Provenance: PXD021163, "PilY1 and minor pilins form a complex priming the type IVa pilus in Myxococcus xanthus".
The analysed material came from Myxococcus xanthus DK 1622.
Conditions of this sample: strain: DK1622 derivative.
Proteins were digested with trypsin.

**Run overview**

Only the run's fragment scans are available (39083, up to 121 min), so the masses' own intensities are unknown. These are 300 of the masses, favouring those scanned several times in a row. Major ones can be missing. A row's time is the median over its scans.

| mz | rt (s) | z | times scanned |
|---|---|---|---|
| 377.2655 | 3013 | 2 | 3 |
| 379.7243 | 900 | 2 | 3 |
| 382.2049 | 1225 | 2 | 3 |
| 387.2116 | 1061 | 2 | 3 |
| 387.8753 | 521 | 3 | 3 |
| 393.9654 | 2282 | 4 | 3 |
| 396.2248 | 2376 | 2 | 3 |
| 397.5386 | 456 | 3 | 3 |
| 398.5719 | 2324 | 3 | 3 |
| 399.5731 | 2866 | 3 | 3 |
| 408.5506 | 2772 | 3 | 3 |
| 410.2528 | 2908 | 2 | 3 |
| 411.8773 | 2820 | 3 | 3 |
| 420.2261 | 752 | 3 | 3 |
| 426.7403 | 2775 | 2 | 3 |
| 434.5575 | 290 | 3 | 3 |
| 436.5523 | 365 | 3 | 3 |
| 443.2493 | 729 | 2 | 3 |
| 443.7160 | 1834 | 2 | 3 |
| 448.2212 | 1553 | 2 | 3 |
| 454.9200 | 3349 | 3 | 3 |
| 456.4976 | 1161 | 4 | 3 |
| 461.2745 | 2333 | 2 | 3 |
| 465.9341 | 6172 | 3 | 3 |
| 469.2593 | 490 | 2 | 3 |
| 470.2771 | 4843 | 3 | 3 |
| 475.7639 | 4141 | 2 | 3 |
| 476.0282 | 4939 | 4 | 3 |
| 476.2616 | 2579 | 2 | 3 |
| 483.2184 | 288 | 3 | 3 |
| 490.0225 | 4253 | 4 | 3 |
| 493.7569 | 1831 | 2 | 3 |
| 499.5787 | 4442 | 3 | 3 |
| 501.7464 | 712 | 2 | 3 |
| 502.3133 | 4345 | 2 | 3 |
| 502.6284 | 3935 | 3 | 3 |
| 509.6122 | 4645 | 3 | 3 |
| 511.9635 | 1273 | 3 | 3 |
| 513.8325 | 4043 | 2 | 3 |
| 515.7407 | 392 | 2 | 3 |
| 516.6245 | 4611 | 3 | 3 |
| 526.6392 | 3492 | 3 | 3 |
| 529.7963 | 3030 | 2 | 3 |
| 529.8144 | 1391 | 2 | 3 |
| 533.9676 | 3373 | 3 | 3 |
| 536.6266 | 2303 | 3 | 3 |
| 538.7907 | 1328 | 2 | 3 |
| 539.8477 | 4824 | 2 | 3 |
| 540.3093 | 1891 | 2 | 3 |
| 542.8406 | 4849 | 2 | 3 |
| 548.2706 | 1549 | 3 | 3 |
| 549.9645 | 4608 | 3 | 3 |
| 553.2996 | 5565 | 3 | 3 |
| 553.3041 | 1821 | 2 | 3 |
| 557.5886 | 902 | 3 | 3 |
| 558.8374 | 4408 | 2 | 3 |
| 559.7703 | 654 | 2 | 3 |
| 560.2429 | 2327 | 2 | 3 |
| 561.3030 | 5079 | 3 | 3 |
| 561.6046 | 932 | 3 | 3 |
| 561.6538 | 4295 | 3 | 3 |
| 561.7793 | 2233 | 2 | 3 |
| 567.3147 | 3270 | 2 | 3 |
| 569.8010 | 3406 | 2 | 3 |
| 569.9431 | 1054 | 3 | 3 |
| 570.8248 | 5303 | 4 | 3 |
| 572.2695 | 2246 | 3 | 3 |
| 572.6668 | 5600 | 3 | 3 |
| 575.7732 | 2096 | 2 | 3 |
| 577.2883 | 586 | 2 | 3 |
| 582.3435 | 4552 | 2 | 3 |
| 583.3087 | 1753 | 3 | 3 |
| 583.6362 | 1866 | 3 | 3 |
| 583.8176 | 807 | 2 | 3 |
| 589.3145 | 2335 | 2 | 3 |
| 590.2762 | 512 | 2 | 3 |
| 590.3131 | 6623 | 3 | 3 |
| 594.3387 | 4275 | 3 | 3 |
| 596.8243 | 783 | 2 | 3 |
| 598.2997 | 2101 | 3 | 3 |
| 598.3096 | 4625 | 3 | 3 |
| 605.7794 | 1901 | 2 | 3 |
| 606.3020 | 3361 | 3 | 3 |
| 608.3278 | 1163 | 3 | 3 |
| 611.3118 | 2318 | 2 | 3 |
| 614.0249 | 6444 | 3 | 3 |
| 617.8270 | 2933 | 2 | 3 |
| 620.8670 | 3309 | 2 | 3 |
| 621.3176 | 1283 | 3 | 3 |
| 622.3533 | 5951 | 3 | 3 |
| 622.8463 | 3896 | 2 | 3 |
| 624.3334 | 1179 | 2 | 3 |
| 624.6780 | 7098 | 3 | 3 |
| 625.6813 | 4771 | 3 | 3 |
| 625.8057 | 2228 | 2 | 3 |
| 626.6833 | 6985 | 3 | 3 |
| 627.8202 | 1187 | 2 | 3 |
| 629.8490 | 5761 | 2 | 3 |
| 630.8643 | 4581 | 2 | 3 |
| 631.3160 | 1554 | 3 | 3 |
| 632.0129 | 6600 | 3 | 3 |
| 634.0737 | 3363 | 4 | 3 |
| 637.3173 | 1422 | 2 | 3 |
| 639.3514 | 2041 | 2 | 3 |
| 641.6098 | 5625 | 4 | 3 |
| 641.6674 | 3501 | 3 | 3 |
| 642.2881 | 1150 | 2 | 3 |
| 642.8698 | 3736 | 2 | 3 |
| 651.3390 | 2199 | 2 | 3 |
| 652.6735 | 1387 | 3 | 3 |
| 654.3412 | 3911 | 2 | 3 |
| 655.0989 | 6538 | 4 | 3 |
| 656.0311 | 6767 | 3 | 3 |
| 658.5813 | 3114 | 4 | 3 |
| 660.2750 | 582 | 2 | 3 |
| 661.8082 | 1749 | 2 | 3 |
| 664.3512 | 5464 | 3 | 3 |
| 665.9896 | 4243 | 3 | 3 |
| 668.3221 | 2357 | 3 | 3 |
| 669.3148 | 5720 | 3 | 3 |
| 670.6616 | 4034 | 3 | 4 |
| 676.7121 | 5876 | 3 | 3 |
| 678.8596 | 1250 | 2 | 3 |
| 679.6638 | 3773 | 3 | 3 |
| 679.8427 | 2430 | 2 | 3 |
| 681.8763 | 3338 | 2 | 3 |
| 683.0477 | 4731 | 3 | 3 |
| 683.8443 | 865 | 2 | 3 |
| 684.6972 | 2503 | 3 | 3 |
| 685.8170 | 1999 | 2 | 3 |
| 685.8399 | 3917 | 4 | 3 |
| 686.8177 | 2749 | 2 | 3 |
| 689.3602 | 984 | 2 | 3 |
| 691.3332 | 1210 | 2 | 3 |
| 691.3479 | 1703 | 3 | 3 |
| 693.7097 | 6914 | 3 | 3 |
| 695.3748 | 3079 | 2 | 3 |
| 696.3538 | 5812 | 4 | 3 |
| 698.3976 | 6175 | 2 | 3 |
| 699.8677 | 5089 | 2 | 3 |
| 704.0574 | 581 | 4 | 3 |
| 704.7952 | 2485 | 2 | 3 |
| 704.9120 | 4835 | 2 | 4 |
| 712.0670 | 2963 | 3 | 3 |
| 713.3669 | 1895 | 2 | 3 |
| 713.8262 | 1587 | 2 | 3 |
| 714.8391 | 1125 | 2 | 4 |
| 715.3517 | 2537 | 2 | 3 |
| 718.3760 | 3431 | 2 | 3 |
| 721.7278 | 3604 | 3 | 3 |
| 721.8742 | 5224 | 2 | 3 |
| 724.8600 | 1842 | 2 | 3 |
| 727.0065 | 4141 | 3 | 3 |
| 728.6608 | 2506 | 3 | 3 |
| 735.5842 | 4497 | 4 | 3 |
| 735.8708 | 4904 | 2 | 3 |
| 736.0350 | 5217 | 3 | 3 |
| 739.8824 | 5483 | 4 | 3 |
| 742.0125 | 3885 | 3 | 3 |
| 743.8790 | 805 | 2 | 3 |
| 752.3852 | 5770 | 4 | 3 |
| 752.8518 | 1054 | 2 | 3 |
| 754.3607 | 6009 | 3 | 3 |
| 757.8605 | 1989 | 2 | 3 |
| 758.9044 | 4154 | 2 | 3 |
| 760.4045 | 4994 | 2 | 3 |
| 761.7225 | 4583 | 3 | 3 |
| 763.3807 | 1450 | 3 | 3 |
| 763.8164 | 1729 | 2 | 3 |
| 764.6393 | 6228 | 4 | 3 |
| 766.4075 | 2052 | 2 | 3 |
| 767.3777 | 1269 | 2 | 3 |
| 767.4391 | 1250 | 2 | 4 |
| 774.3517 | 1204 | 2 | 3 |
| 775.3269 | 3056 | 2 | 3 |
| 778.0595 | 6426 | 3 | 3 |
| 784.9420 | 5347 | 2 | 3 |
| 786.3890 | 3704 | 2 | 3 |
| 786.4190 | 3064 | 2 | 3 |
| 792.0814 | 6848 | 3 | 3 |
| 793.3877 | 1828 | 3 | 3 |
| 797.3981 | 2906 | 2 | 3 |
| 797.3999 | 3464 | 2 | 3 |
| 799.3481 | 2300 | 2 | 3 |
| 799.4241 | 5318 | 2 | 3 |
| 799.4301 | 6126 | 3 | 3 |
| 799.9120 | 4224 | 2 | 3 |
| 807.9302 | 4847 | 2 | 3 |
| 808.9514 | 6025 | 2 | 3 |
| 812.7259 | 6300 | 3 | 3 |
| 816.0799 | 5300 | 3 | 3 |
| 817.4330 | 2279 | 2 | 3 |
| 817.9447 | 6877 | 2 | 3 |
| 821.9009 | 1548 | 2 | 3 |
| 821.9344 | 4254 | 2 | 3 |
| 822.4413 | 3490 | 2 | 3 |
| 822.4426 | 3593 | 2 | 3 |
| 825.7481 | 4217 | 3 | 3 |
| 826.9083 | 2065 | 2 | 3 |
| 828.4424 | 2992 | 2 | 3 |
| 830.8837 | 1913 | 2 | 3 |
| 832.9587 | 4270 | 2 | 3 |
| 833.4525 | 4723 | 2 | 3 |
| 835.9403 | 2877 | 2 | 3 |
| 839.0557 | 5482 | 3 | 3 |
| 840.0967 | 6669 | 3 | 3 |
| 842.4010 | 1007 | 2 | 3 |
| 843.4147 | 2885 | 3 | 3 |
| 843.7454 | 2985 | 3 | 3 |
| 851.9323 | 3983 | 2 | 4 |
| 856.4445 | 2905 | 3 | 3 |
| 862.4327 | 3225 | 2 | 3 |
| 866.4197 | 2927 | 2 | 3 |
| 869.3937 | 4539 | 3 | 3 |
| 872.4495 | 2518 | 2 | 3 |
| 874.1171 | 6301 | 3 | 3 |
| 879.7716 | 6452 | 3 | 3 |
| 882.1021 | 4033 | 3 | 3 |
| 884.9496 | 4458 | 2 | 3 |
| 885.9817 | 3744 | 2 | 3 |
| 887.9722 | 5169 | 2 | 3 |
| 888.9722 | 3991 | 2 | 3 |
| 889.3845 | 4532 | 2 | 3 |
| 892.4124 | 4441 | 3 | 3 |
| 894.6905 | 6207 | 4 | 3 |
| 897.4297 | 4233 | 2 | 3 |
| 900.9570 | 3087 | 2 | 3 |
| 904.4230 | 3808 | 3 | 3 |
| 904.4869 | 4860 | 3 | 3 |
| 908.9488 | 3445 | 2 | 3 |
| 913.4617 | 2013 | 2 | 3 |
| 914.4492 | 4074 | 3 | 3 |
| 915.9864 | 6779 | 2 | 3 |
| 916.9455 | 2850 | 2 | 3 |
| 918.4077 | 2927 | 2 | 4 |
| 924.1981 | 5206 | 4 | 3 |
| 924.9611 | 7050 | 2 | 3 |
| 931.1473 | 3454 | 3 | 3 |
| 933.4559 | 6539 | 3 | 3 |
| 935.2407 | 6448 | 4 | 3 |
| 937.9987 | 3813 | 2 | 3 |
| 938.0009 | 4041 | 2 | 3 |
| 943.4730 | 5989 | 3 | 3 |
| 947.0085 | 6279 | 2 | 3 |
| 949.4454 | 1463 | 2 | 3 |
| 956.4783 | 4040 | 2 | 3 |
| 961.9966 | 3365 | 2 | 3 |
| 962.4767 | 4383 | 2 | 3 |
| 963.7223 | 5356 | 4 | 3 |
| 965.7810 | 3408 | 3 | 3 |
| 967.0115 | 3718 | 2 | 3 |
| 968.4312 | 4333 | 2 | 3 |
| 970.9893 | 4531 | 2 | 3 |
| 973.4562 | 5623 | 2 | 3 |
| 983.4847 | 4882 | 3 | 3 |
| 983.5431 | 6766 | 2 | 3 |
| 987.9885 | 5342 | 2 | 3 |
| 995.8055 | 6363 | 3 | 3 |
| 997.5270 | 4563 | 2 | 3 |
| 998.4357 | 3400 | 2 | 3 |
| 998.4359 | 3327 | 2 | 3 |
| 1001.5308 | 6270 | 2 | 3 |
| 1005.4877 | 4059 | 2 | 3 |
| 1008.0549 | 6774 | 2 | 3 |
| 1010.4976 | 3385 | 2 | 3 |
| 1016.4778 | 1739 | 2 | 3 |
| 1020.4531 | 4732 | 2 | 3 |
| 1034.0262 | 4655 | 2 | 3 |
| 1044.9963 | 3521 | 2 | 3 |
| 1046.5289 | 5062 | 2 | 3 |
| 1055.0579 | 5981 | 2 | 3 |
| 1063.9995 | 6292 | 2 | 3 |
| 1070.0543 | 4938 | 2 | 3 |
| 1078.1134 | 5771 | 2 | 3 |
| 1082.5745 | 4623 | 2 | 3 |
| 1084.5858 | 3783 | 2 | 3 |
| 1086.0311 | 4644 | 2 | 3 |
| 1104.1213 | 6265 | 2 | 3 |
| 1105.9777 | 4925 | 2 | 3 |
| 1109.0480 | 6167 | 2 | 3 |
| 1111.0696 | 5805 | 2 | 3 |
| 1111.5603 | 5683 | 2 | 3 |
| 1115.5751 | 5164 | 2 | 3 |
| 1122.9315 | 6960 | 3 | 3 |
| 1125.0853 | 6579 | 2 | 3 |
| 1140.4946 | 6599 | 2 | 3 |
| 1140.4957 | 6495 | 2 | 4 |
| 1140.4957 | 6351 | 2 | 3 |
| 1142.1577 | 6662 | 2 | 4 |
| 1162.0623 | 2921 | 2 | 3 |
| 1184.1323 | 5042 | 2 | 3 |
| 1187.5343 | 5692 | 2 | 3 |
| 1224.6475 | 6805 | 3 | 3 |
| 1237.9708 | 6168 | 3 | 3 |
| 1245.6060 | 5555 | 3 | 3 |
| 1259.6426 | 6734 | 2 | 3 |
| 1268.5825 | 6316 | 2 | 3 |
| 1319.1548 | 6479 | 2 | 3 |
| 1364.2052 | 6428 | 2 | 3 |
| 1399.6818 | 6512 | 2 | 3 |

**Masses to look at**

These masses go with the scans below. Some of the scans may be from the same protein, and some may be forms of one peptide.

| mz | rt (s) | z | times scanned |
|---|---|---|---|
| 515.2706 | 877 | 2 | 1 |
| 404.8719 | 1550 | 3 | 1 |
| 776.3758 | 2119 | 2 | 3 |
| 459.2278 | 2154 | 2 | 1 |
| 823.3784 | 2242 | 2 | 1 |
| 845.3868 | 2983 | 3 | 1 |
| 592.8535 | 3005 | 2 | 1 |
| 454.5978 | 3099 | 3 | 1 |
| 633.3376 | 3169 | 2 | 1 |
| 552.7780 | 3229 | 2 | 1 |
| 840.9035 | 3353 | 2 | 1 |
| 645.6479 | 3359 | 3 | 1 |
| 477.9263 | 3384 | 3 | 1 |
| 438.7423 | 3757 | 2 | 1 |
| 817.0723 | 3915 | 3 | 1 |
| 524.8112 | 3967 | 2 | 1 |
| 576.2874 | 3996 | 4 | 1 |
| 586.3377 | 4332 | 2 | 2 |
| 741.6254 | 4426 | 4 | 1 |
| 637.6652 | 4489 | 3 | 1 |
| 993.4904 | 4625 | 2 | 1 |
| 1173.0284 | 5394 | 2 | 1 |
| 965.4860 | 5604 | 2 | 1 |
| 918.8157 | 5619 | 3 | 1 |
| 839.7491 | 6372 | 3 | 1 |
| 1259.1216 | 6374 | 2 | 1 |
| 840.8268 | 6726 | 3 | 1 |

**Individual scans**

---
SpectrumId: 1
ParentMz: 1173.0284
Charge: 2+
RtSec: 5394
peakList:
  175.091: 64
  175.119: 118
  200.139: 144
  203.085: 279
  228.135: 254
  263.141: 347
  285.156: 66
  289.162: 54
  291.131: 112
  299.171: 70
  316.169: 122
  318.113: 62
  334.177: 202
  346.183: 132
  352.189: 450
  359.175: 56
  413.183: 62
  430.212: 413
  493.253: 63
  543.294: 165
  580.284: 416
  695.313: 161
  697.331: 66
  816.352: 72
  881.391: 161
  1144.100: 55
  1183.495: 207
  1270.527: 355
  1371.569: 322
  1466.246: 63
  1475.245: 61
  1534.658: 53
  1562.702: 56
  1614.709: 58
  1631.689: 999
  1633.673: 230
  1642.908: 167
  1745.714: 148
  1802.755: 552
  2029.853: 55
Assignment: MAINIGNPYTSGNMWDSFGGGR
Probability correct: 99%
Protein: Lipoprotein (MXAN_5392, Q1D1D4)
Marked peaks: [(1631.69, "y15+"), (1802.76, "y17+"), (580.28, "y6+"), (430.21, "b4+"), (1270.53, "y12+"), (1371.57, "y13+"), (203.09, "b2+"), (228.14, "internal IN"), (1183.50, "y11+"), (543.29, "b5+"), (881.39, "y8+"), (695.31, "y7+"), (200.14, "internal IN-CO"), (346.18, "y4+"), (316.17, "b3+"), (175.12, "y1+"), (816.35, "y15++"), (299.17, "internal AIN"), (697.33, "b7-NH3+"), (285.16, "internal NIG"), (175.09, "a2+"), (493.25, "y5+"), (413.18, "b4-NH3+"), (289.16, "y3+")]

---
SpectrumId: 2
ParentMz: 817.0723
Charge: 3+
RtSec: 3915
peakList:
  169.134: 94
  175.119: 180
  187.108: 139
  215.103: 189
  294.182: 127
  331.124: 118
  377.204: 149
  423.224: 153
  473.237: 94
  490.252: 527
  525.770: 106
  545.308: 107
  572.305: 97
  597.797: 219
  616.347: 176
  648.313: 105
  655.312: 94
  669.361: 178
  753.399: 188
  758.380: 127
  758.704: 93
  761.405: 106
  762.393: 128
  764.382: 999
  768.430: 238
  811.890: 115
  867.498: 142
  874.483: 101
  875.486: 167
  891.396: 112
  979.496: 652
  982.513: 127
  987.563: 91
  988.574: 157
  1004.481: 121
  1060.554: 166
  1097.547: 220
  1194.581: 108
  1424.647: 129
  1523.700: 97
Assignment: SAPPVEFVVVDDGSAPEHAELQR
Probability correct: 99%
Protein: dolichyl-phosphate beta-glucosyltransferase (MXAN_5335, Q1D1I8)
Marked peaks: [(764.38, "y21+++"), (979.50, "y8+"), (490.25, "y8++"), (1097.55, "y20++"), (597.80, "y11++"), (215.10, "internal VD"), (753.40, "y6+"), (175.12, "y1+"), (669.36, "internal PPVEFV"), (616.35, "y5+"), (423.22, "internal PPVE"), (377.20, "y6++"), (187.11, "internal VD-CO"), (1424.65, "y13+"), (294.18, "internal PPV"), (331.12, "internal DGSA"), (811.89, "y15++"), (1194.58, "y11+"), (545.31, "y4+"), (525.77, "y9++"), (1523.70, "y14+"), (572.31, "internal PVEFV"), (473.24, "internal PVEF"), (655.31, "y12++")]

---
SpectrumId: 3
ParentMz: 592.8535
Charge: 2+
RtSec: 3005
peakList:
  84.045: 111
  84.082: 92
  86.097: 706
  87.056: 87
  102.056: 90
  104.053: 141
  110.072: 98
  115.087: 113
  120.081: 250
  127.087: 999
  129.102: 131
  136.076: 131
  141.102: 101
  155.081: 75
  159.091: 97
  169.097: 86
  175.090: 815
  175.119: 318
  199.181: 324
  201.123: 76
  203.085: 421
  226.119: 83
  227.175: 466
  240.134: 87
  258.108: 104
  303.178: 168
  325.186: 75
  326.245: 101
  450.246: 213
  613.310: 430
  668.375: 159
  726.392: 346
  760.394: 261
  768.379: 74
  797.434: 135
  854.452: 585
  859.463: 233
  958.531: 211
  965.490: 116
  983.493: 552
Assignment: ILVVSAVAEQR
Probability correct: 99%
Protein: Protein-glutamate methylesterase/protein-glutamine glutaminase 3 (cheB3, Q1CZL0)
Marked peaks: [(86.10, "imm L/I"), (227.18, "b2+"), (199.18, "a2+"), (175.12, "y1+"), (760.39, "y7+"), (859.46, "y8+"), (958.53, "y9+"), (303.18, "y2+"), (84.05, "imm E-H2O"), (326.25, "b3+"), (102.06, "imm E")]
Looks chimeric with: AMEGALYFQR [z=2] - b2+ 203.09, y3+ 450.25, y4+ 613.31, y5+ 726.39, y6+ 797.43, y7+ 854.45, y8+ 983.49

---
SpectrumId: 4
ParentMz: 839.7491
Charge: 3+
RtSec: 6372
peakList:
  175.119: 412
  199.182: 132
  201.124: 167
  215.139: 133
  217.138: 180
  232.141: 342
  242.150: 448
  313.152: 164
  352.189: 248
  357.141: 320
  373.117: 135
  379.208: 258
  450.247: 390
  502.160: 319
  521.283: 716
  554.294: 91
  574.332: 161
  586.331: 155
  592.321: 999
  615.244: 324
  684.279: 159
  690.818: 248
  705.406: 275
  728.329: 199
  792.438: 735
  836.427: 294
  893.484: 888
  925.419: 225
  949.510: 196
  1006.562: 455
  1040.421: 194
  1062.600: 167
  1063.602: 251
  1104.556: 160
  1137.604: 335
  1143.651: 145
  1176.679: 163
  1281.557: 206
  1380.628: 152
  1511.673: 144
Assignment: LQPSQGGPC[Carbamidomethyl]PSGDVMLTSLAAAFGR
Probability correct: 99%
Protein: Protein-glutamate methylesterase/protein-glutamine glutaminase 3 (cheB3, Q1CZL0)
Marked peaks: [(592.32, "y6+"), (893.48, "y9+"), (792.44, "y8+"), (521.28, "y5+"), (1006.56, "y10+"), (242.15, "b2+"), (175.12, "y1+"), (450.25, "y4+"), (232.14, "y2+"), (1137.60, "y11+"), (357.14, "internal PSGD"), (705.41, "y7+"), (379.21, "y3+"), (925.42, "b9+"), (1281.56, "b13+"), (201.12, "internal SL"), (313.15, "internal QPS"), (1380.63, "b14+"), (1511.67, "b15+"), (215.14, "internal LT"), (554.29, "b5+")]

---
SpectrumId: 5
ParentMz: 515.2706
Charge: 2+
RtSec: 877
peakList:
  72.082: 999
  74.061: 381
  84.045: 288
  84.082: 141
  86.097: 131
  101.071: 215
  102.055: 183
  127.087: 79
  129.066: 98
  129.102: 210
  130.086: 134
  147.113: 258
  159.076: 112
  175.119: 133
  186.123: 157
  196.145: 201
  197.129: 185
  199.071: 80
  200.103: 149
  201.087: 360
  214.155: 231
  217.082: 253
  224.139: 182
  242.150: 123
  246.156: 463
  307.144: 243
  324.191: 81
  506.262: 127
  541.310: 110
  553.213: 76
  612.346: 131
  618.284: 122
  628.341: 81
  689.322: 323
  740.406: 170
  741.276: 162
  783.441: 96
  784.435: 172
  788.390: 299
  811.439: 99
Assignment: QLVAQEDAR
Probability correct: 99%
Protein: RNA polymerase factor sigma-54 (rpoN, A0A7Y4ICQ3)
Marked peaks: [(72.08, "imm V"), (246.16, "y2+"), (689.32, "y6+"), (788.39, "y7+"), (84.05, "imm E-H2O"), (214.16, "a2+"), (101.07, "a1+"), (102.06, "imm E"), (224.14, "b2-H2O+"), (200.10, "internal AQ"), (175.12, "y1+"), (86.10, "imm L/I"), (506.26, "prec-H2O++"), (242.15, "b2+"), (618.28, "y5+"), (324.19, "b3-NH3+")]

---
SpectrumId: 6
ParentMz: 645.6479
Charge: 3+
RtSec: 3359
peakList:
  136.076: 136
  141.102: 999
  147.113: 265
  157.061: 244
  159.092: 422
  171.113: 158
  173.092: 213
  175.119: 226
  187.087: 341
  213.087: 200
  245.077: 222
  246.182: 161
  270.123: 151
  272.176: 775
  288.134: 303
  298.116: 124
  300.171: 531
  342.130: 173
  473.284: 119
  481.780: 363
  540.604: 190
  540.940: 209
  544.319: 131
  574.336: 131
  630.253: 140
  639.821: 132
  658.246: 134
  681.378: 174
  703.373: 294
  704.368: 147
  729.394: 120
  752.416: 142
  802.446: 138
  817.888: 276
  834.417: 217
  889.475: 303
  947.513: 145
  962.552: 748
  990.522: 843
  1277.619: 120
Assignment: EWPDEC[Carbamidomethyl]GVPLAHAQGIR
Probability correct: 90%
Protein: Subtilisin-like protease PopC (popC, Q1DFT5)
Marked peaks: [(962.55, "y9+"), (159.09, "imm W"), (481.78, "y9++"), (288.13, "a2+"), (175.12, "y1+"), (540.94, "y15+++ isotope"), (540.60, "y15+++"), (681.38, "y6+"), (342.13, "internal PDE"), (704.37, "y13++"), (752.42, "y7+"), (658.25, "internal PDEC[Carbamidomethyl]GV"), (544.32, "y5+"), (298.12, "b2-H2O+"), (473.28, "y4+")]

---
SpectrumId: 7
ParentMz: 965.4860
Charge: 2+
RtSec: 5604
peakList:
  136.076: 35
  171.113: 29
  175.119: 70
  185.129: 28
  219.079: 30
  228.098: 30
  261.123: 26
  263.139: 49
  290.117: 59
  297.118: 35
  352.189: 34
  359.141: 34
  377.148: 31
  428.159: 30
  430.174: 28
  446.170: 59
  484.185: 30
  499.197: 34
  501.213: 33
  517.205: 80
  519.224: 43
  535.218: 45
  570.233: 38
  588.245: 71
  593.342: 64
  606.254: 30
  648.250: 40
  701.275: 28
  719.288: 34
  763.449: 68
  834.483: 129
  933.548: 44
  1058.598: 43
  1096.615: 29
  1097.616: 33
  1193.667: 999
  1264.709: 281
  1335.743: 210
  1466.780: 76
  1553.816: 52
Assignment: MSGTSMAAPYVAGIAALYR
Probability correct: 99%
Protein: Subtilisin-like protease PopC (popC, Q1DFT5)
Marked peaks: [(1193.67, "y11+"), (1264.71, "y12+"), (1335.74, "y13+"), (834.48, "y8+"), (1466.78, "y14+"), (175.12, "y1+"), (763.45, "y7+"), (593.34, "y5+"), (290.12, "internal SMA"), (446.17, "b5-H2O+"), (1553.82, "y15+"), (263.14, "internal YV"), (933.55, "y9+"), (648.25, "b7-H2O+"), (136.08, "imm Y"), (719.29, "b8-H2O+"), (359.14, "b4-H2O+"), (1097.62, "y10+ isotope"), (377.15, "b4+"), (219.08, "b2+"), (1096.62, "y10+"), (171.11, "internal VA"), (185.13, "internal IA"), (261.12, "internal PY")]

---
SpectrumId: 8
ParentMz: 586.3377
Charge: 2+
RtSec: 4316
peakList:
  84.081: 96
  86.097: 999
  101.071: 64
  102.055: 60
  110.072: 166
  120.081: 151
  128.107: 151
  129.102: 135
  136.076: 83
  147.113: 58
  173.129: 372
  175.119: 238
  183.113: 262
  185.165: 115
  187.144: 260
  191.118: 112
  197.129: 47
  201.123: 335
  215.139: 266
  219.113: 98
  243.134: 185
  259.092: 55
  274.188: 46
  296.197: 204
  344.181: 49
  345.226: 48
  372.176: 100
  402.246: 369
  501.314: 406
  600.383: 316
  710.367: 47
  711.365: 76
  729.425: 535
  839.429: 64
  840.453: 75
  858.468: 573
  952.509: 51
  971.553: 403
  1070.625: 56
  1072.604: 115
Assignment: VTLEEVVGAVR
Probability correct: 99%
Protein: RNA polymerase factor sigma-54 (rpoN, A0A7Y4ICQ3)
Marked peaks: [(86.10, "imm L/I"), (858.47, "y8+"), (729.43, "y7+"), (501.31, "y5+"), (971.55, "y9+"), (173.13, "a2+"), (402.25, "y4+"), (201.12, "b2+"), (600.38, "y6+"), (215.14, "internal TL"), (183.11, "b2-H2O+"), (187.14, "internal TL-CO"), (175.12, "y1+"), (296.20, "b3-H2O+"), (243.13, "internal LE"), (1072.60, "y10+"), (372.18, "internal LEE"), (840.45, "y8-H2O+"), (102.06, "imm E"), (259.09, "internal EE"), (344.18, "internal TLE"), (345.23, "y3+"), (197.13, "internal TL-H2O"), (274.19, "y2+")]

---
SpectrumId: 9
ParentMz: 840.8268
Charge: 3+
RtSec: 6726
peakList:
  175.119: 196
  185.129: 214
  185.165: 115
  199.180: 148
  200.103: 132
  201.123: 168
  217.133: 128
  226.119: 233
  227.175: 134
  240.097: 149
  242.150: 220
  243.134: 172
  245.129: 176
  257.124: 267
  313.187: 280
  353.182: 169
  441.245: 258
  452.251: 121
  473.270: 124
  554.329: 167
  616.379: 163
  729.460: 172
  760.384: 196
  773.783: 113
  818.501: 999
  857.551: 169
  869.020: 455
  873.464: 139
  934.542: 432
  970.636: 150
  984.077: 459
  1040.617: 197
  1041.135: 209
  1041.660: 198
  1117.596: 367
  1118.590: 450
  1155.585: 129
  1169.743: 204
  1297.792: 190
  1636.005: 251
Assignment: LAQQLVMTPQLQQAIKLLQLSR
Probability correct: 99%
Protein: RNA polymerase factor sigma-54 (rpoN, A0A7Y4ICQ3)
Marked peaks: [(818.50, "y14++"), (984.08, "y17++"), (869.02, "y15++"), (934.54, "y16++"), (313.19, "b3+"), (257.12, "internal QQ"), (441.25, "b4+"), (1636.01, "y14+"), (226.12, "internal PQ"), (242.15, "internal QL"), (185.13, "b2+"), (1169.74, "y10+"), (1040.62, "y18++"), (175.12, "y1+"), (1297.79, "y11+"), (245.13, "y2-NH3+"), (729.46, "y6+"), (857.55, "y7+"), (201.12, "internal LS"), (554.33, "b5+"), (616.38, "y5+"), (970.64, "y8+"), (199.18, "internal LL-CO"), (227.18, "internal LL"), (200.10, "internal AQ")]

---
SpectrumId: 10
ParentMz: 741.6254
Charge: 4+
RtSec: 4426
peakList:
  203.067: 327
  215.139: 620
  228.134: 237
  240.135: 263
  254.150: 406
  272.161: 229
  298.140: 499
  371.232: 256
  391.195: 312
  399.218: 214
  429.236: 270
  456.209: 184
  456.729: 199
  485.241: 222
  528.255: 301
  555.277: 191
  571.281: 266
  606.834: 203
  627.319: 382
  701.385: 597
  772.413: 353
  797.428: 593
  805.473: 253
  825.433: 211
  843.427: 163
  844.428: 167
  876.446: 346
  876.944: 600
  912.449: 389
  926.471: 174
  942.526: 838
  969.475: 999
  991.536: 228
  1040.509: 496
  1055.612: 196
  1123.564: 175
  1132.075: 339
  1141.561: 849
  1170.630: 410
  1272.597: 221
Assignment: DSLGTVQPIRPGAVNWMTAGN[Deamidated]GIVHSER
Probability correct: 90%
Protein: Pirin family protein (MXAN_4358, Q1D492)
Marked peaks: [(969.48, "y9+"), (1141.56, "y11+"), (797.43, "y7+"), (298.14, "b3-H2O+"), (1040.51, "y10+"), (254.15, "internal LGT-H2O"), (912.45, "y8+"), (627.32, "y5+"), (1132.08, "y21++"), (203.07, "b2+"), (391.20, "y3+"), (528.26, "y4+"), (571.28, "y11++"), (371.23, "internal LGTV"), (228.13, "internal VQ"), (272.16, "internal LGT"), (485.24, "y9++"), (1272.60, "y12+"), (399.22, "y7++"), (456.73, "y8++"), (555.28, "b6-H2O+"), (456.21, "b5-H2O+"), (1123.56, "y11-H2O+")]

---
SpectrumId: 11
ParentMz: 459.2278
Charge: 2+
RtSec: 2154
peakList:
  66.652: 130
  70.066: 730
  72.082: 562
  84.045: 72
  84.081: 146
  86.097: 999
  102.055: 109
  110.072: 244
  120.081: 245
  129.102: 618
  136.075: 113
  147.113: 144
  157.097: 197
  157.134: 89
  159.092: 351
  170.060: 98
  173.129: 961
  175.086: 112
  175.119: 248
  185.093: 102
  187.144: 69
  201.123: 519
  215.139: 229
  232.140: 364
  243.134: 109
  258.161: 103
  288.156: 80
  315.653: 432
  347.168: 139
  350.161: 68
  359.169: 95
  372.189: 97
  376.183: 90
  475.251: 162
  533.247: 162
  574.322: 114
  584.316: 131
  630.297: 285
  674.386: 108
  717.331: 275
Assignment: SLSPWDGR
Probability correct: 99%
Protein: Lipoprotein (MXAN_5392, Q1D1D4)
Marked peaks: [(86.10, "imm L/I"), (173.13, "a2+"), (70.07, "imm P"), (201.12, "b2+"), (315.65, "y5++"), (232.14, "y2+"), (159.09, "imm W"), (630.30, "y5+"), (717.33, "y6+"), (175.12, "y1+"), (157.10, "internal SP-CO"), (533.25, "y4+"), (347.17, "y3+"), (185.09, "internal SP"), (359.17, "y6++"), (288.16, "b3+"), (350.16, "y6-H2O++")]

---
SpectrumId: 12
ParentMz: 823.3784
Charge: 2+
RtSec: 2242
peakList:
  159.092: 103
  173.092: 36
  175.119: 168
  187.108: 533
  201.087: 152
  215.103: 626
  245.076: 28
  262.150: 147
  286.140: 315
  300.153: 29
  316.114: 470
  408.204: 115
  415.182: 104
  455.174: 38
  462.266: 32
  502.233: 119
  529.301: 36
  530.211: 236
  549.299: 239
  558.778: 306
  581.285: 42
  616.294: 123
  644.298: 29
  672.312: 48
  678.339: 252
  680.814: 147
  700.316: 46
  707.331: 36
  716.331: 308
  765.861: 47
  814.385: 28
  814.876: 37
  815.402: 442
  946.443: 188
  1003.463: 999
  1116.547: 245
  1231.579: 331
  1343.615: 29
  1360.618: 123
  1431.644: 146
Assignment: DVAEDIGMHESTVSR
Probability correct: 99%
Protein: RNA polymerase factor sigma-54 (rpoN, A0A7Y4ICQ3)
Marked peaks: [(1003.46, "y9+"), (215.10, "b2+"), (187.11, "a2+"), (316.11, "internal AED"), (815.40, "y7+"), (1231.58, "y11+"), (286.14, "b3+"), (716.33, "y13++"), (558.78, "y10++"), (678.34, "y6+"), (1116.55, "y10+"), (549.30, "y5+"), (530.21, "b5+"), (946.44, "y8+"), (175.12, "y1+"), (201.09, "internal AE"), (680.81, "y12++"), (262.15, "y2+"), (1431.64, "y13+"), (1360.62, "y12+"), (616.29, "y11++"), (502.23, "y9++"), (408.20, "y7++"), (415.18, "b4+"), (765.86, "y14++"), (700.32, "b7+"), (455.17, "internal GMHE"), (707.33, "y13-H2O++"), (173.09, "internal AE-CO"), (462.27, "y4+"), (300.15, "internal VAE"), (245.08, "internal ED")]

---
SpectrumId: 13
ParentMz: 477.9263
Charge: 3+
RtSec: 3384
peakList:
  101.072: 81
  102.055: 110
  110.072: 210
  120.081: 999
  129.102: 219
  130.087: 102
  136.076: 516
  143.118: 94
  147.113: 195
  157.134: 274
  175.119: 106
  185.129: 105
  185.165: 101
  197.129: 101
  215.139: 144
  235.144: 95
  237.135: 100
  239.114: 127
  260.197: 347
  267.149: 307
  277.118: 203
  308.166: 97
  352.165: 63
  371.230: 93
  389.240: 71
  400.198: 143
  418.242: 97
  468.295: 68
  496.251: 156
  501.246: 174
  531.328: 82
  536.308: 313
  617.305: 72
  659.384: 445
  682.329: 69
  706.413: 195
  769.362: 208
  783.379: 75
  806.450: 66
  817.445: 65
Assignment: YVHTPQGIFELK
Probability correct: 99%
Protein: RNA polymerase factor sigma-54 (rpoN, A0A7Y4ICQ3)
Marked peaks: [(120.08, "imm F"), (136.08, "imm Y"), (260.20, "y2+"), (536.31, "y4+"), (129.10, "y1-H2O+"), (110.07, "imm H"), (277.12, "internal FE"), (147.11, "y1+"), (706.41, "y6+"), (501.25, "b4+"), (400.20, "b3+"), (239.11, "internal HT"), (102.06, "imm E"), (130.09, "y1-NH3+"), (237.14, "internal VH"), (235.14, "a2+"), (371.23, "y3-H2O+"), (101.07, "imm Q"), (783.38, "b7+"), (389.24, "y3+"), (817.45, "y7-NH3+")]

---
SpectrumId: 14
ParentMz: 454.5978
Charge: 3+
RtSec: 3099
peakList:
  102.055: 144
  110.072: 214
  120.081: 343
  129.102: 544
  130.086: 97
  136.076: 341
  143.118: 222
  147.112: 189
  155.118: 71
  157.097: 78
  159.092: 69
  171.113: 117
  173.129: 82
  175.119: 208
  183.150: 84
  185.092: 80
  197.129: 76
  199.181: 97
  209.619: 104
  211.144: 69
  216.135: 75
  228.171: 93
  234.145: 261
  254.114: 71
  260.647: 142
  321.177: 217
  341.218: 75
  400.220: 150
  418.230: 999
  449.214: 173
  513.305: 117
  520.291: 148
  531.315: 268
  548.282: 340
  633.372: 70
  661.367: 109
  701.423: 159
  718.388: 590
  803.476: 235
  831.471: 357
Assignment: YREVLGILPSSK
Probability correct: 99%
Protein: RNA polymerase factor sigma-54 (rpoN, A0A7Y4ICQ3)
Marked peaks: [(418.23, "y4+"), (718.39, "b6+"), (129.10, "y1-H2O+"), (831.47, "b7+"), (136.08, "imm Y"), (548.28, "b4+"), (531.32, "y5+"), (234.15, "y2+"), (803.48, "a7+"), (143.12, "internal LG-CO"), (321.18, "y3+"), (147.11, "y1+"), (449.21, "b3+"), (701.42, "y7+"), (400.22, "y4-H2O+"), (520.29, "a4+"), (102.06, "imm E"), (171.11, "internal LG"), (513.31, "y5-H2O+"), (661.37, "b5+"), (209.62, "y4++"), (130.09, "y1-NH3+"), (183.15, "internal LP-CO"), (185.09, "internal PS"), (157.10, "internal PS-CO"), (216.14, "y2-H2O+"), (633.37, "a5+"), (211.14, "internal LP")]

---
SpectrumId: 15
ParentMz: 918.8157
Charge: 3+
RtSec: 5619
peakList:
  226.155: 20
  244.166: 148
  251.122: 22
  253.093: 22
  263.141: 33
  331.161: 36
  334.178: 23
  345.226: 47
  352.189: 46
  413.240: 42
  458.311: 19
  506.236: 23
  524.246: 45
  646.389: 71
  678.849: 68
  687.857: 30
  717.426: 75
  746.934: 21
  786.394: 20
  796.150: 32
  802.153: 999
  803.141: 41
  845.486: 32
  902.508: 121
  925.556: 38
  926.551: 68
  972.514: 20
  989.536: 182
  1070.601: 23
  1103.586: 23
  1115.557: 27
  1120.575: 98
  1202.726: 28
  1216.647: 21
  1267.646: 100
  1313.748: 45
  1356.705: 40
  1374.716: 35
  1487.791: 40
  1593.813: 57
Assignment: LALDLGGVHGPADGTIFMSGQASTLGLR
Probability correct: 90%
Protein: Lipoprotein (MXAN_2290, Q1DA12)
Marked peaks: [(989.54, "y10+"), (902.51, "y9+"), (1267.65, "y12+"), (1120.58, "y11+"), (717.43, "y7+"), (646.39, "y6+"), (678.85, "b15-H2O++"), (345.23, "y3+"), (413.24, "b4+"), (1356.71, "b15-H2O+"), (1487.79, "b16+"), (1374.72, "b15+"), (845.49, "y8+"), (687.86, "b15++"), (1216.65, "b13+"), (972.51, "y10-NH3+"), (458.31, "y4+")]

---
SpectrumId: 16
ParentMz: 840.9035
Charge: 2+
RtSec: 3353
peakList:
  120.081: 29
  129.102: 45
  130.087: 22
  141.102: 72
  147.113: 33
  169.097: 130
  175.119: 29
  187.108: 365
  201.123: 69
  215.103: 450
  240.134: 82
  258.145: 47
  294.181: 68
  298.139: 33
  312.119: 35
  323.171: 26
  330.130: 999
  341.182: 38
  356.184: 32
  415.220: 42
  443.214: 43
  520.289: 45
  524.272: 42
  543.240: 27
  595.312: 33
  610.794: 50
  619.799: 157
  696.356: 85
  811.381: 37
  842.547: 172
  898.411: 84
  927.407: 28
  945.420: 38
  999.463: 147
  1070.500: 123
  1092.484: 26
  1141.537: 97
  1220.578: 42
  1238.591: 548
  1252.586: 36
Assignment: DVDLPAATSDTATEFK
Probability correct: 99%
Protein: RNA polymerase factor sigma-54 (rpoN, A0A7Y4ICQ3)
Marked peaks: [(330.13, "b3+"), (1238.59, "y12+"), (215.10, "b2+"), (187.11, "a2+"), (619.80, "y12++"), (999.46, "y9+"), (169.10, "internal PA"), (1070.50, "y10+"), (1141.54, "y11+"), (696.36, "y6+"), (898.41, "y8+"), (240.13, "internal PAA"), (141.10, "internal PA-CO"), (294.18, "y2+"), (610.79, "y12-H2O++"), (129.10, "y1-H2O+"), (443.21, "b4+"), (524.27, "y4+"), (1220.58, "y12-H2O+"), (415.22, "a4+"), (341.18, "internal PAAT"), (811.38, "y7+"), (312.12, "b3-H2O+"), (147.11, "y1+"), (595.31, "y5+"), (120.08, "imm F"), (543.24, "internal PAATSD"), (130.09, "y1-NH3+")]

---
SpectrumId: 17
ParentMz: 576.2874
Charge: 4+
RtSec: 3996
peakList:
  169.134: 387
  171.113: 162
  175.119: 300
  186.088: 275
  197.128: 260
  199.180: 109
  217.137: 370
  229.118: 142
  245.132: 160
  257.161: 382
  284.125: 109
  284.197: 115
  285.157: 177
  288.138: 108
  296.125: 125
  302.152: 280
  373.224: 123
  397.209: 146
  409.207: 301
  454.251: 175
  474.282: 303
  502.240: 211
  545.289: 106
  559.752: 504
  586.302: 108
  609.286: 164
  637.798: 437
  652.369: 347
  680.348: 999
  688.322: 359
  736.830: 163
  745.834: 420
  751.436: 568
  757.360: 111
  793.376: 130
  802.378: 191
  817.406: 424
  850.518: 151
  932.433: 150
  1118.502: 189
Assignment: GAGVMLGILDTGVDADHPEHAAR
Probability correct: 99%
Protein: Subtilisin-like protease PopC (popC, Q1DFT5)
Marked peaks: [(680.35, "y6+"), (559.75, "y10++"), (637.80, "y12++"), (817.41, "y7+"), (745.83, "y14++"), (257.16, "a4+"), (217.14, "internal ML-CO"), (688.32, "y13++"), (409.21, "y7++"), (175.12, "y1+"), (302.15, "internal MLG"), (186.09, "b3+"), (502.24, "y9++"), (802.38, "y15++"), (1118.50, "y10+"), (285.16, "b4+"), (454.25, "y4+"), (609.29, "y11++"), (736.83, "y14-H2O++"), (171.11, "internal LG"), (245.13, "internal ML"), (932.43, "y8+"), (229.12, "internal LD"), (793.38, "y15-H2O++"), (284.20, "internal LGI"), (288.14, "internal GVM"), (586.30, "b7+")]

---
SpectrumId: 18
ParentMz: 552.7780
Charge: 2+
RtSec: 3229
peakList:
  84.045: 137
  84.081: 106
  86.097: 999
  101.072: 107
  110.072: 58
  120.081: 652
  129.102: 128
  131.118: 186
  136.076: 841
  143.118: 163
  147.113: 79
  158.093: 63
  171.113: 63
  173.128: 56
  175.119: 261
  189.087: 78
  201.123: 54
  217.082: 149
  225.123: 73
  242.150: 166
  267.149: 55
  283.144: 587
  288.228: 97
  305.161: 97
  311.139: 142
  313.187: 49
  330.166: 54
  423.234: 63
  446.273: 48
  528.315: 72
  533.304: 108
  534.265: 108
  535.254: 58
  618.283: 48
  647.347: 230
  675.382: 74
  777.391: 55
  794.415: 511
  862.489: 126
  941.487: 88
Assignment: YFFNSSIAR
Probability correct: 99%
Protein: RNA polymerase factor sigma-54 (rpoN, A0A7Y4ICQ3)
Marked peaks: [(86.10, "imm L/I"), (136.08, "imm Y"), (120.08, "imm F"), (283.14, "a2+"), (794.42, "y7+"), (175.12, "y1+"), (647.35, "y6+"), (311.14, "b2+"), (533.30, "y5+"), (941.49, "y8+"), (158.09, "y1-NH3+"), (173.13, "internal SI-CO"), (777.39, "y7-NH3+"), (201.12, "internal SI"), (446.27, "y4+")]

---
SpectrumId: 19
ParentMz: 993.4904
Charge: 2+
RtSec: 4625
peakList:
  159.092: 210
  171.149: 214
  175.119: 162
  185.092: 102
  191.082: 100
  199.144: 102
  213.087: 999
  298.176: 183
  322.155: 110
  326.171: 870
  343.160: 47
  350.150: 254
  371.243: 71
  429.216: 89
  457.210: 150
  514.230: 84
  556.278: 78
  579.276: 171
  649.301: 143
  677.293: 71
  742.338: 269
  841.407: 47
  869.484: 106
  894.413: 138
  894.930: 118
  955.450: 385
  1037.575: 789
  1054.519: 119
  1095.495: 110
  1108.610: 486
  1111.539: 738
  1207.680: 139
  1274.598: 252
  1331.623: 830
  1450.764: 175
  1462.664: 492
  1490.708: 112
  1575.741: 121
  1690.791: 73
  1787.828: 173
Assignment: VVPDIMGYGVNVYSSTER
Probability correct: 99%
Protein: Subtilisin-like protease PopC (popC, Q1DFT5)
Marked peaks: [(213.09, "internal PD"), (326.17, "internal PDI"), (1331.62, "y12+"), (1111.54, "y10+"), (1462.66, "y13+"), (955.45, "y8+"), (742.34, "y6+"), (1274.60, "y11+"), (171.15, "a2+"), (1787.83, "y16+"), (579.28, "y5+"), (175.12, "y1+"), (457.21, "internal PDIM"), (894.41, "y16++"), (1575.74, "y14+"), (1054.52, "y9+"), (185.09, "internal PD-CO"), (199.14, "b2+"), (514.23, "internal PDIMG"), (556.28, "y10++"), (1690.79, "y15+"), (677.29, "internal PDIMGY"), (841.41, "y7+")]

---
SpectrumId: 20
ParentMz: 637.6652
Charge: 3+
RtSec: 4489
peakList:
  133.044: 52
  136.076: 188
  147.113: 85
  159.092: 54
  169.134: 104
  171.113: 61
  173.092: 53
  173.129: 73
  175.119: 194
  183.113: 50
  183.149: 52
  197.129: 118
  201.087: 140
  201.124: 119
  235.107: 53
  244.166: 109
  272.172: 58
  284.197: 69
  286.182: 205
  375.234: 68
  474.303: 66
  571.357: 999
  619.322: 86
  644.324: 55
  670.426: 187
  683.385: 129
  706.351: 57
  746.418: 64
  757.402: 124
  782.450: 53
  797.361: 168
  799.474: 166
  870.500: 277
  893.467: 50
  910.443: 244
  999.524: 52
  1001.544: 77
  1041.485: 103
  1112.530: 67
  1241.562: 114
Assignment: ELAHSVC[Carbamidomethyl]LMAEVPVISR
Probability correct: 99%
Protein: Protein-glutamate methylesterase/protein-glutamine glutaminase 3 (cheB3, Q1CZL0)
Marked peaks: [(571.36, "y5+"), (870.50, "y8+"), (910.44, "b8+"), (286.18, "y5++"), (175.12, "y1+"), (670.43, "y6+"), (797.36, "b7+"), (799.47, "y7+"), (201.09, "internal AE"), (201.12, "internal IS"), (197.13, "internal VP"), (1241.56, "b11+"), (169.13, "internal VP-CO"), (1041.49, "b9+"), (619.32, "b6-H2O+"), (1001.54, "y9+"), (173.13, "internal IS-CO"), (375.23, "y3+"), (1112.53, "b10+"), (474.30, "y4+"), (173.09, "internal AE-CO"), (782.45, "y7-NH3+"), (133.04, "imm C(cam)"), (183.11, "internal IS-H2O")]

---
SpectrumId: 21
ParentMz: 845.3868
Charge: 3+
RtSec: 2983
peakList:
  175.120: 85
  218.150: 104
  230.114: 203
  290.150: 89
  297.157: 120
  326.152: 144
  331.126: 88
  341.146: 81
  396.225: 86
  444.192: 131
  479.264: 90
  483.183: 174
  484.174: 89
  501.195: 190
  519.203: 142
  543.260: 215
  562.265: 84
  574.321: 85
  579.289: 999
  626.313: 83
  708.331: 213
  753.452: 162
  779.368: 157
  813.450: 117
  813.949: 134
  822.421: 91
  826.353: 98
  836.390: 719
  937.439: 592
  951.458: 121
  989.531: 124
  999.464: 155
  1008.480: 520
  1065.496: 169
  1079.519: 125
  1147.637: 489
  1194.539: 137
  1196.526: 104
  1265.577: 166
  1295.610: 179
Assignment: GADSSTPPMPGATVAEQTGAEPGSYR
Probability correct: 90%
Protein: Subtilisin-like protease PopC (popC, Q1DFT5)
Marked peaks: [(579.29, "y5+"), (836.39, "y8+"), (937.44, "y9+"), (1008.48, "y20++"), (708.33, "y6+"), (230.11, "internal QT"), (501.20, "b6-H2O+"), (1065.50, "y10+"), (1265.58, "y12+"), (779.37, "y7+"), (326.15, "internal PPM"), (519.20, "b6+"), (1194.54, "y11+"), (290.15, "y5++"), (331.13, "b4+"), (175.12, "y1+"), (562.27, "y5-NH3+")]

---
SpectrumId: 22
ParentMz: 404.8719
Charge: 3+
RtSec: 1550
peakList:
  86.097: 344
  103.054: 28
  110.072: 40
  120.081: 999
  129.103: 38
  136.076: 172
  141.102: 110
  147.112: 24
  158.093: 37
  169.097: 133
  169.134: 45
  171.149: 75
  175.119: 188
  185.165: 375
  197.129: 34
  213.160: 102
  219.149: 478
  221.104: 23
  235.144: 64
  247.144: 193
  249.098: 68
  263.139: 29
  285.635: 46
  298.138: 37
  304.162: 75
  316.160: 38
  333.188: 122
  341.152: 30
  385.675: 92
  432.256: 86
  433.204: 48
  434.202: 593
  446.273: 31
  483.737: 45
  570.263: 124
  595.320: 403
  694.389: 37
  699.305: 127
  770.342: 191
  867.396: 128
Assignment: FVVPAEHEER
Probability correct: 99%
Protein: Pirin family protein (MXAN_4358, Q1D492)
Marked peaks: [(120.08, "imm F"), (434.20, "y7++"), (219.15, "a2+"), (247.14, "b2+"), (770.34, "y6+"), (175.12, "y1+"), (169.10, "internal PA"), (867.40, "y7+"), (699.31, "y5+"), (570.26, "y4+"), (141.10, "internal PA-CO"), (385.68, "y6++"), (304.16, "y2+"), (433.20, "y3+"), (285.64, "y4++"), (169.13, "internal VP-CO"), (483.74, "y8++"), (110.07, "imm H"), (158.09, "y1-NH3+"), (298.14, "internal PAE"), (197.13, "internal VP"), (341.15, "y5-H2O++")]
Looks chimeric with: LVYVTGR [z=2] - b2+ 213.16, y3+ 333.19, y4+ 432.26, y5+ 595.32, y6+ 694.39

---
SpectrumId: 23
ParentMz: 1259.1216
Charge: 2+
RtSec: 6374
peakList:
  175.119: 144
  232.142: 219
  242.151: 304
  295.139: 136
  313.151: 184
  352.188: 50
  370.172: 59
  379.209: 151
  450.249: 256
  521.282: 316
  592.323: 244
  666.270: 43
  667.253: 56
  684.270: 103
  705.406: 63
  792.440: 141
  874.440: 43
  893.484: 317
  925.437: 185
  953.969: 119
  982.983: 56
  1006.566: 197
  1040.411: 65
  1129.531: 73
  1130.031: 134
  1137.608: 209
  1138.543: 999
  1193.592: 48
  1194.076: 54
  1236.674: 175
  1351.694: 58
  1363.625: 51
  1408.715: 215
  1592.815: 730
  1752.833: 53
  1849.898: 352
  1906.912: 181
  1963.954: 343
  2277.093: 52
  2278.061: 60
Same neutral mass as scan 4, at another charge and at about the same time. The peaks in common include that scan's y4+, y5+, y6+, y7+, y8+, y9+, y10+ and y11+.
Assignment: LQPSQGGPC[Carbamidomethyl]PSGDVMLTSLAAAFGR
Probability correct: 99%
Protein: Protein-glutamate methylesterase/protein-glutamine glutaminase 3 (cheB3, Q1CZL0)
Marked peaks: [(1138.54, "y23++"), (1592.82, "y16+"), (1849.90, "y18+"), (1963.95, "y20+"), (893.48, "y9+"), (521.28, "y5+"), (242.15, "b2+"), (450.25, "y4+"), (592.32, "y6+"), (232.14, "y2+"), (1408.72, "y14+"), (1137.61, "y11+"), (1006.57, "y10+"), (925.44, "b9+"), (313.15, "internal QPS"), (1906.91, "y19+"), (1236.67, "y12+"), (379.21, "y3+"), (175.12, "y1+"), (792.44, "y8+"), (295.14, "internal QPS-H2O"), (1130.03, "y23-NH3++"), (953.97, "y19++"), (1129.53, "y23-H2O++"), (705.41, "y7+"), (370.17, "internal PSQG"), (1351.69, "y13+"), (1194.08, "y24-NH3++"), (1752.83, "y17+")]

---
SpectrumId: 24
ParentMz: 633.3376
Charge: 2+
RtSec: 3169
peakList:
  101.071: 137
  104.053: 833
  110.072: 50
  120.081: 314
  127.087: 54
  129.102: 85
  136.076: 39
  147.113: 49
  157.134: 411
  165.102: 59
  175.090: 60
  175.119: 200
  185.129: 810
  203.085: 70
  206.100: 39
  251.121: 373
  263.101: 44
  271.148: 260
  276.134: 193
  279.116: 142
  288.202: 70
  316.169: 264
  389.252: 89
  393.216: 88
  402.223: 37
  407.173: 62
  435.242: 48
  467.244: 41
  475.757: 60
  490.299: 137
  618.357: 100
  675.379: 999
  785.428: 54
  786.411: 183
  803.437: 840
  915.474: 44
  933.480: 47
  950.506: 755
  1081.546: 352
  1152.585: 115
Assignment: LAMFQGQTTLR
Probability correct: 99%
Protein: Lipoprotein (MXAN_3992, Q1D5A1)
Marked peaks: [(675.38, "y6+"), (803.44, "y7+"), (104.05, "imm M"), (185.13, "b2+"), (950.51, "y8+"), (157.13, "a2+"), (251.12, "internal MF-CO"), (1081.55, "y9+"), (120.08, "imm F"), (316.17, "b3+"), (175.12, "y1+"), (276.13, "internal FQ"), (786.41, "y7-NH3+"), (279.12, "internal MF"), (101.07, "imm Q"), (490.30, "y4+"), (1152.59, "y10+"), (618.36, "y5+"), (389.25, "y3+"), (393.22, "y7-H2O++"), (288.20, "y2+"), (203.09, "internal AM"), (407.17, "internal MFQ"), (175.09, "internal AM-CO"), (475.76, "y8++"), (785.43, "y7-H2O+"), (933.48, "y8-NH3+"), (467.24, "y8-NH3++"), (402.22, "y7++")]

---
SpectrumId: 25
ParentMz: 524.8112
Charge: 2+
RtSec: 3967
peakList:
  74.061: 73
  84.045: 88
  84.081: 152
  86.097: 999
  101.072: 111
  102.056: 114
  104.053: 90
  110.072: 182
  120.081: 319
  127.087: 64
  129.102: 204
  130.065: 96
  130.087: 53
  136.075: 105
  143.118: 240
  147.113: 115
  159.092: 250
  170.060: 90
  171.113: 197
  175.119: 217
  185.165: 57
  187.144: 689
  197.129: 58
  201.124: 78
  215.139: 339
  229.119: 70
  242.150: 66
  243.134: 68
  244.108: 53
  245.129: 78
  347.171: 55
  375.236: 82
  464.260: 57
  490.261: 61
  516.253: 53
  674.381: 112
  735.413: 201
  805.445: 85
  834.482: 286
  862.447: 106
Assignment: TIVGSFVLGR
Probability correct: 90%
Protein: Lipoprotein (MXAN_2290, Q1DA12)
Marked peaks: [(86.10, "imm L/I"), (187.14, "a2+"), (215.14, "b2+"), (120.08, "imm F"), (834.48, "y8+"), (143.12, "internal LG-CO"), (175.12, "y1+"), (735.41, "y7+"), (171.11, "internal LG"), (74.06, "a1+"), (197.13, "b2-H2O+")]
Looks chimeric with: WGMAIDLSR [z=2] - b2+ 244.11, y3+ 375.24, y4+ 490.26, y6+ 674.38, y8+ 862.45

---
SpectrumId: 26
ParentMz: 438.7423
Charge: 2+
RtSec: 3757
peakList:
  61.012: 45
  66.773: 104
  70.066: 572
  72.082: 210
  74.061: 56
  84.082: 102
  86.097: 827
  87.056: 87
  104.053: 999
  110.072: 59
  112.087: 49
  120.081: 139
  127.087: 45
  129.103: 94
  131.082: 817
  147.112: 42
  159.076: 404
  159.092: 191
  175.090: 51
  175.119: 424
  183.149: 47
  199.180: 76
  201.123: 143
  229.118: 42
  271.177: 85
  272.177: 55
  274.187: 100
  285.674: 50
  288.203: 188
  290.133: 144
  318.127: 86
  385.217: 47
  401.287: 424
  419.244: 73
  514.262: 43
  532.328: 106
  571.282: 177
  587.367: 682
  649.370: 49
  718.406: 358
Assignment: SAMWLIR
Probability correct: 99%
Protein: RNA polymerase factor sigma-54 (rpoN, A0A7Y4ICQ3)
Marked peaks: [(104.05, "imm M"), (86.10, "imm L/I"), (131.08, "a2+"), (587.37, "y4+"), (175.12, "y1+"), (401.29, "y3+"), (159.08, "b2+"), (718.41, "y5+"), (159.09, "imm W"), (288.20, "y2+"), (290.13, "internal MW-CO"), (318.13, "internal MW"), (271.18, "y2-NH3+"), (285.67, "y4-NH3++"), (112.09, "imm R-NH3")]

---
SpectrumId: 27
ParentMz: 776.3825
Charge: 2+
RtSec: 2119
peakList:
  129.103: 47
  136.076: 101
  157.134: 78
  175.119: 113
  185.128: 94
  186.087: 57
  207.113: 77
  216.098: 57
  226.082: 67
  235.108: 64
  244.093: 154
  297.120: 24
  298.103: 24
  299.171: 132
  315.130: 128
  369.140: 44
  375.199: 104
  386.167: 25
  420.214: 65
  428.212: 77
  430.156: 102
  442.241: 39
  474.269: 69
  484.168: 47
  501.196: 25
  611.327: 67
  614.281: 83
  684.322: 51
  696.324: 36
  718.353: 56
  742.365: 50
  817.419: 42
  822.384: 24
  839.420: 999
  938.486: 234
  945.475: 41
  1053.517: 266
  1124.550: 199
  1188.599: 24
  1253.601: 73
Assignment: LANEADVPMHVAER
Probability correct: 99%
Protein: RNA polymerase factor sigma-54 (rpoN, A0A7Y4ICQ3)
Marked peaks: [(839.42, "y7+"), (1053.52, "y9+"), (938.49, "y8+"), (1124.55, "y10+"), (244.09, "internal NE"), (299.17, "b3+"), (315.13, "internal ANE"), (175.12, "y1+"), (375.20, "y3+"), (430.16, "internal NEAD"), (185.13, "b2+"), (614.28, "b6+"), (157.13, "a2+"), (428.21, "b4+"), (1253.60, "y11+"), (474.27, "y4+"), (226.08, "internal NE-H2O"), (611.33, "y5+"), (420.21, "y7++"), (216.10, "internal NE-CO"), (186.09, "internal AN"), (684.32, "y12++"), (742.37, "y6+"), (696.32, "b7-NH3+"), (386.17, "internal ANEA"), (297.12, "internal ANE-H2O"), (822.38, "y7-NH3+")]
Looks chimeric with: YAEGSVQVEFGHTK [z=2] - b2+ 235.11, y4+ 442.24, y6+ 718.35, y7+ 817.42, y8+ 945.48, y11+ 1188.60

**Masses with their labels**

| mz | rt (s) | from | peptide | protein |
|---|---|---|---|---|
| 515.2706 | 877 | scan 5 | QLVAQEDAR | rpoN |
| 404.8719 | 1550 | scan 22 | FVVPAEHEER | Pirin family protein (Q1D492) |
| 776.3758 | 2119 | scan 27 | LANEADVPMHVAER | rpoN |
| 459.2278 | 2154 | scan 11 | SLSPWDGR | Lipoprotein (Q1D1D4) |
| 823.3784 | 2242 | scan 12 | DVAEDIGMHESTVSR | rpoN |
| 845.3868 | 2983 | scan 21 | GADSSTPPMPGATVAEQTGAEPGSYR | popC |
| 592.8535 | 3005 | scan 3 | ILVVSAVAEQR | cheB3 |
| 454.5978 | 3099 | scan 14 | YREVLGILPSSK | rpoN |
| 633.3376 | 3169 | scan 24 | LAMFQGQTTLR | Lipoprotein (Q1D5A1) |
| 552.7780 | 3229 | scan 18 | YFFNSSIAR | rpoN |
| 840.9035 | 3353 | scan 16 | DVDLPAATSDTATEFK | rpoN |
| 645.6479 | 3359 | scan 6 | EWPDEC[Carbamidomethyl]GVPLAHAQGIR | popC |
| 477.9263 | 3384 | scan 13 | YVHTPQGIFELK | rpoN |
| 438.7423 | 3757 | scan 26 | SAMWLIR | rpoN |
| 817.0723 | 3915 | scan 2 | SAPPVEFVVVDDGSAPEHAELQR | dolichyl-phosphate beta-glucosyltransferase (Q1D1I8) |
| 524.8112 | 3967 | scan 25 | TIVGSFVLGR | Lipoprotein (Q1DA12) |
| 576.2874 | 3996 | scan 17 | GAGVMLGILDTGVDADHPEHAAR | popC |
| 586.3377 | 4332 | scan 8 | VTLEEVVGAVR | rpoN |
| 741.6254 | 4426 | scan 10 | DSLGTVQPIRPGAVNWMTAGN[Deamidated]GIVHSER | Pirin family protein (Q1D492) |
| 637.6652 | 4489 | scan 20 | ELAHSVC[Carbamidomethyl]LMAEVPVISR | cheB3 |
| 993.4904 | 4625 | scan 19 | VVPDIMGYGVNVYSSTER | popC |
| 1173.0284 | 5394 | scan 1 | MAINIGNPYTSGNMWDSFGGGR | Lipoprotein (Q1D1D4) |
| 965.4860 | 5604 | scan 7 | MSGTSMAAPYVAGIAALYR | popC |
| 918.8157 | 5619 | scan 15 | LALDLGGVHGPADGTIFMSGQASTLGLR | Lipoprotein (Q1DA12) |
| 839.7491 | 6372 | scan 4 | LQPSQGGPC[Carbamidomethyl]PSGDVMLTSLAAAFGR | cheB3 |
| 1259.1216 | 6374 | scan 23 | LQPSQGGPC[Carbamidomethyl]PSGDVMLTSLAAAFGR | cheB3 |
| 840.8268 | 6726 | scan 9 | LAQQLVMTPQLQQAIKLLQLSR | rpoN |

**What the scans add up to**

- Scans 1 and 11: 2 peptides of Lipoprotein (MXAN_5392, Q1D1D4). These scans cover residues 438-467 of its 476 residues.
- Scans 3, 4, 20 and 23: 3 peptides of Protein-glutamate methylesterase/protein-glutamine glutaminase 3 (cheB3, Q1CZL0). These scans cover residues 82-92, 126-142 and 247-271 of its 355 residues.
- Scans 5, 8, 9, 12, 13, 14, 16, 18, 26 and 27: 10 peptides of RNA polymerase factor sigma-54 (rpoN, A0A7Y4ICQ3). These scans cover residues 11-32, 80-95, 192-205, 267-277, 353-359, 397-411, 417-437, 454-462 and 489-500 of its 505 residues.
- Scans 6, 7, 17, 19 and 21: 5 peptides of Subtilisin-like protease PopC (popC, Q1DFT5). These scans cover residues 87-112, 175-214, 391-408 and 419-437 of its 475 residues.
- Scans 10 and 22: 2 peptides of Pirin family protein (MXAN_4358, Q1D492). These scans cover residues 89-116 and 199-208 of its 308 residues.
- Scans 15 and 25: 2 peptides of Lipoprotein (MXAN_2290, Q1DA12). These scans cover residues 364-373 and 449-476 of its 583 residues.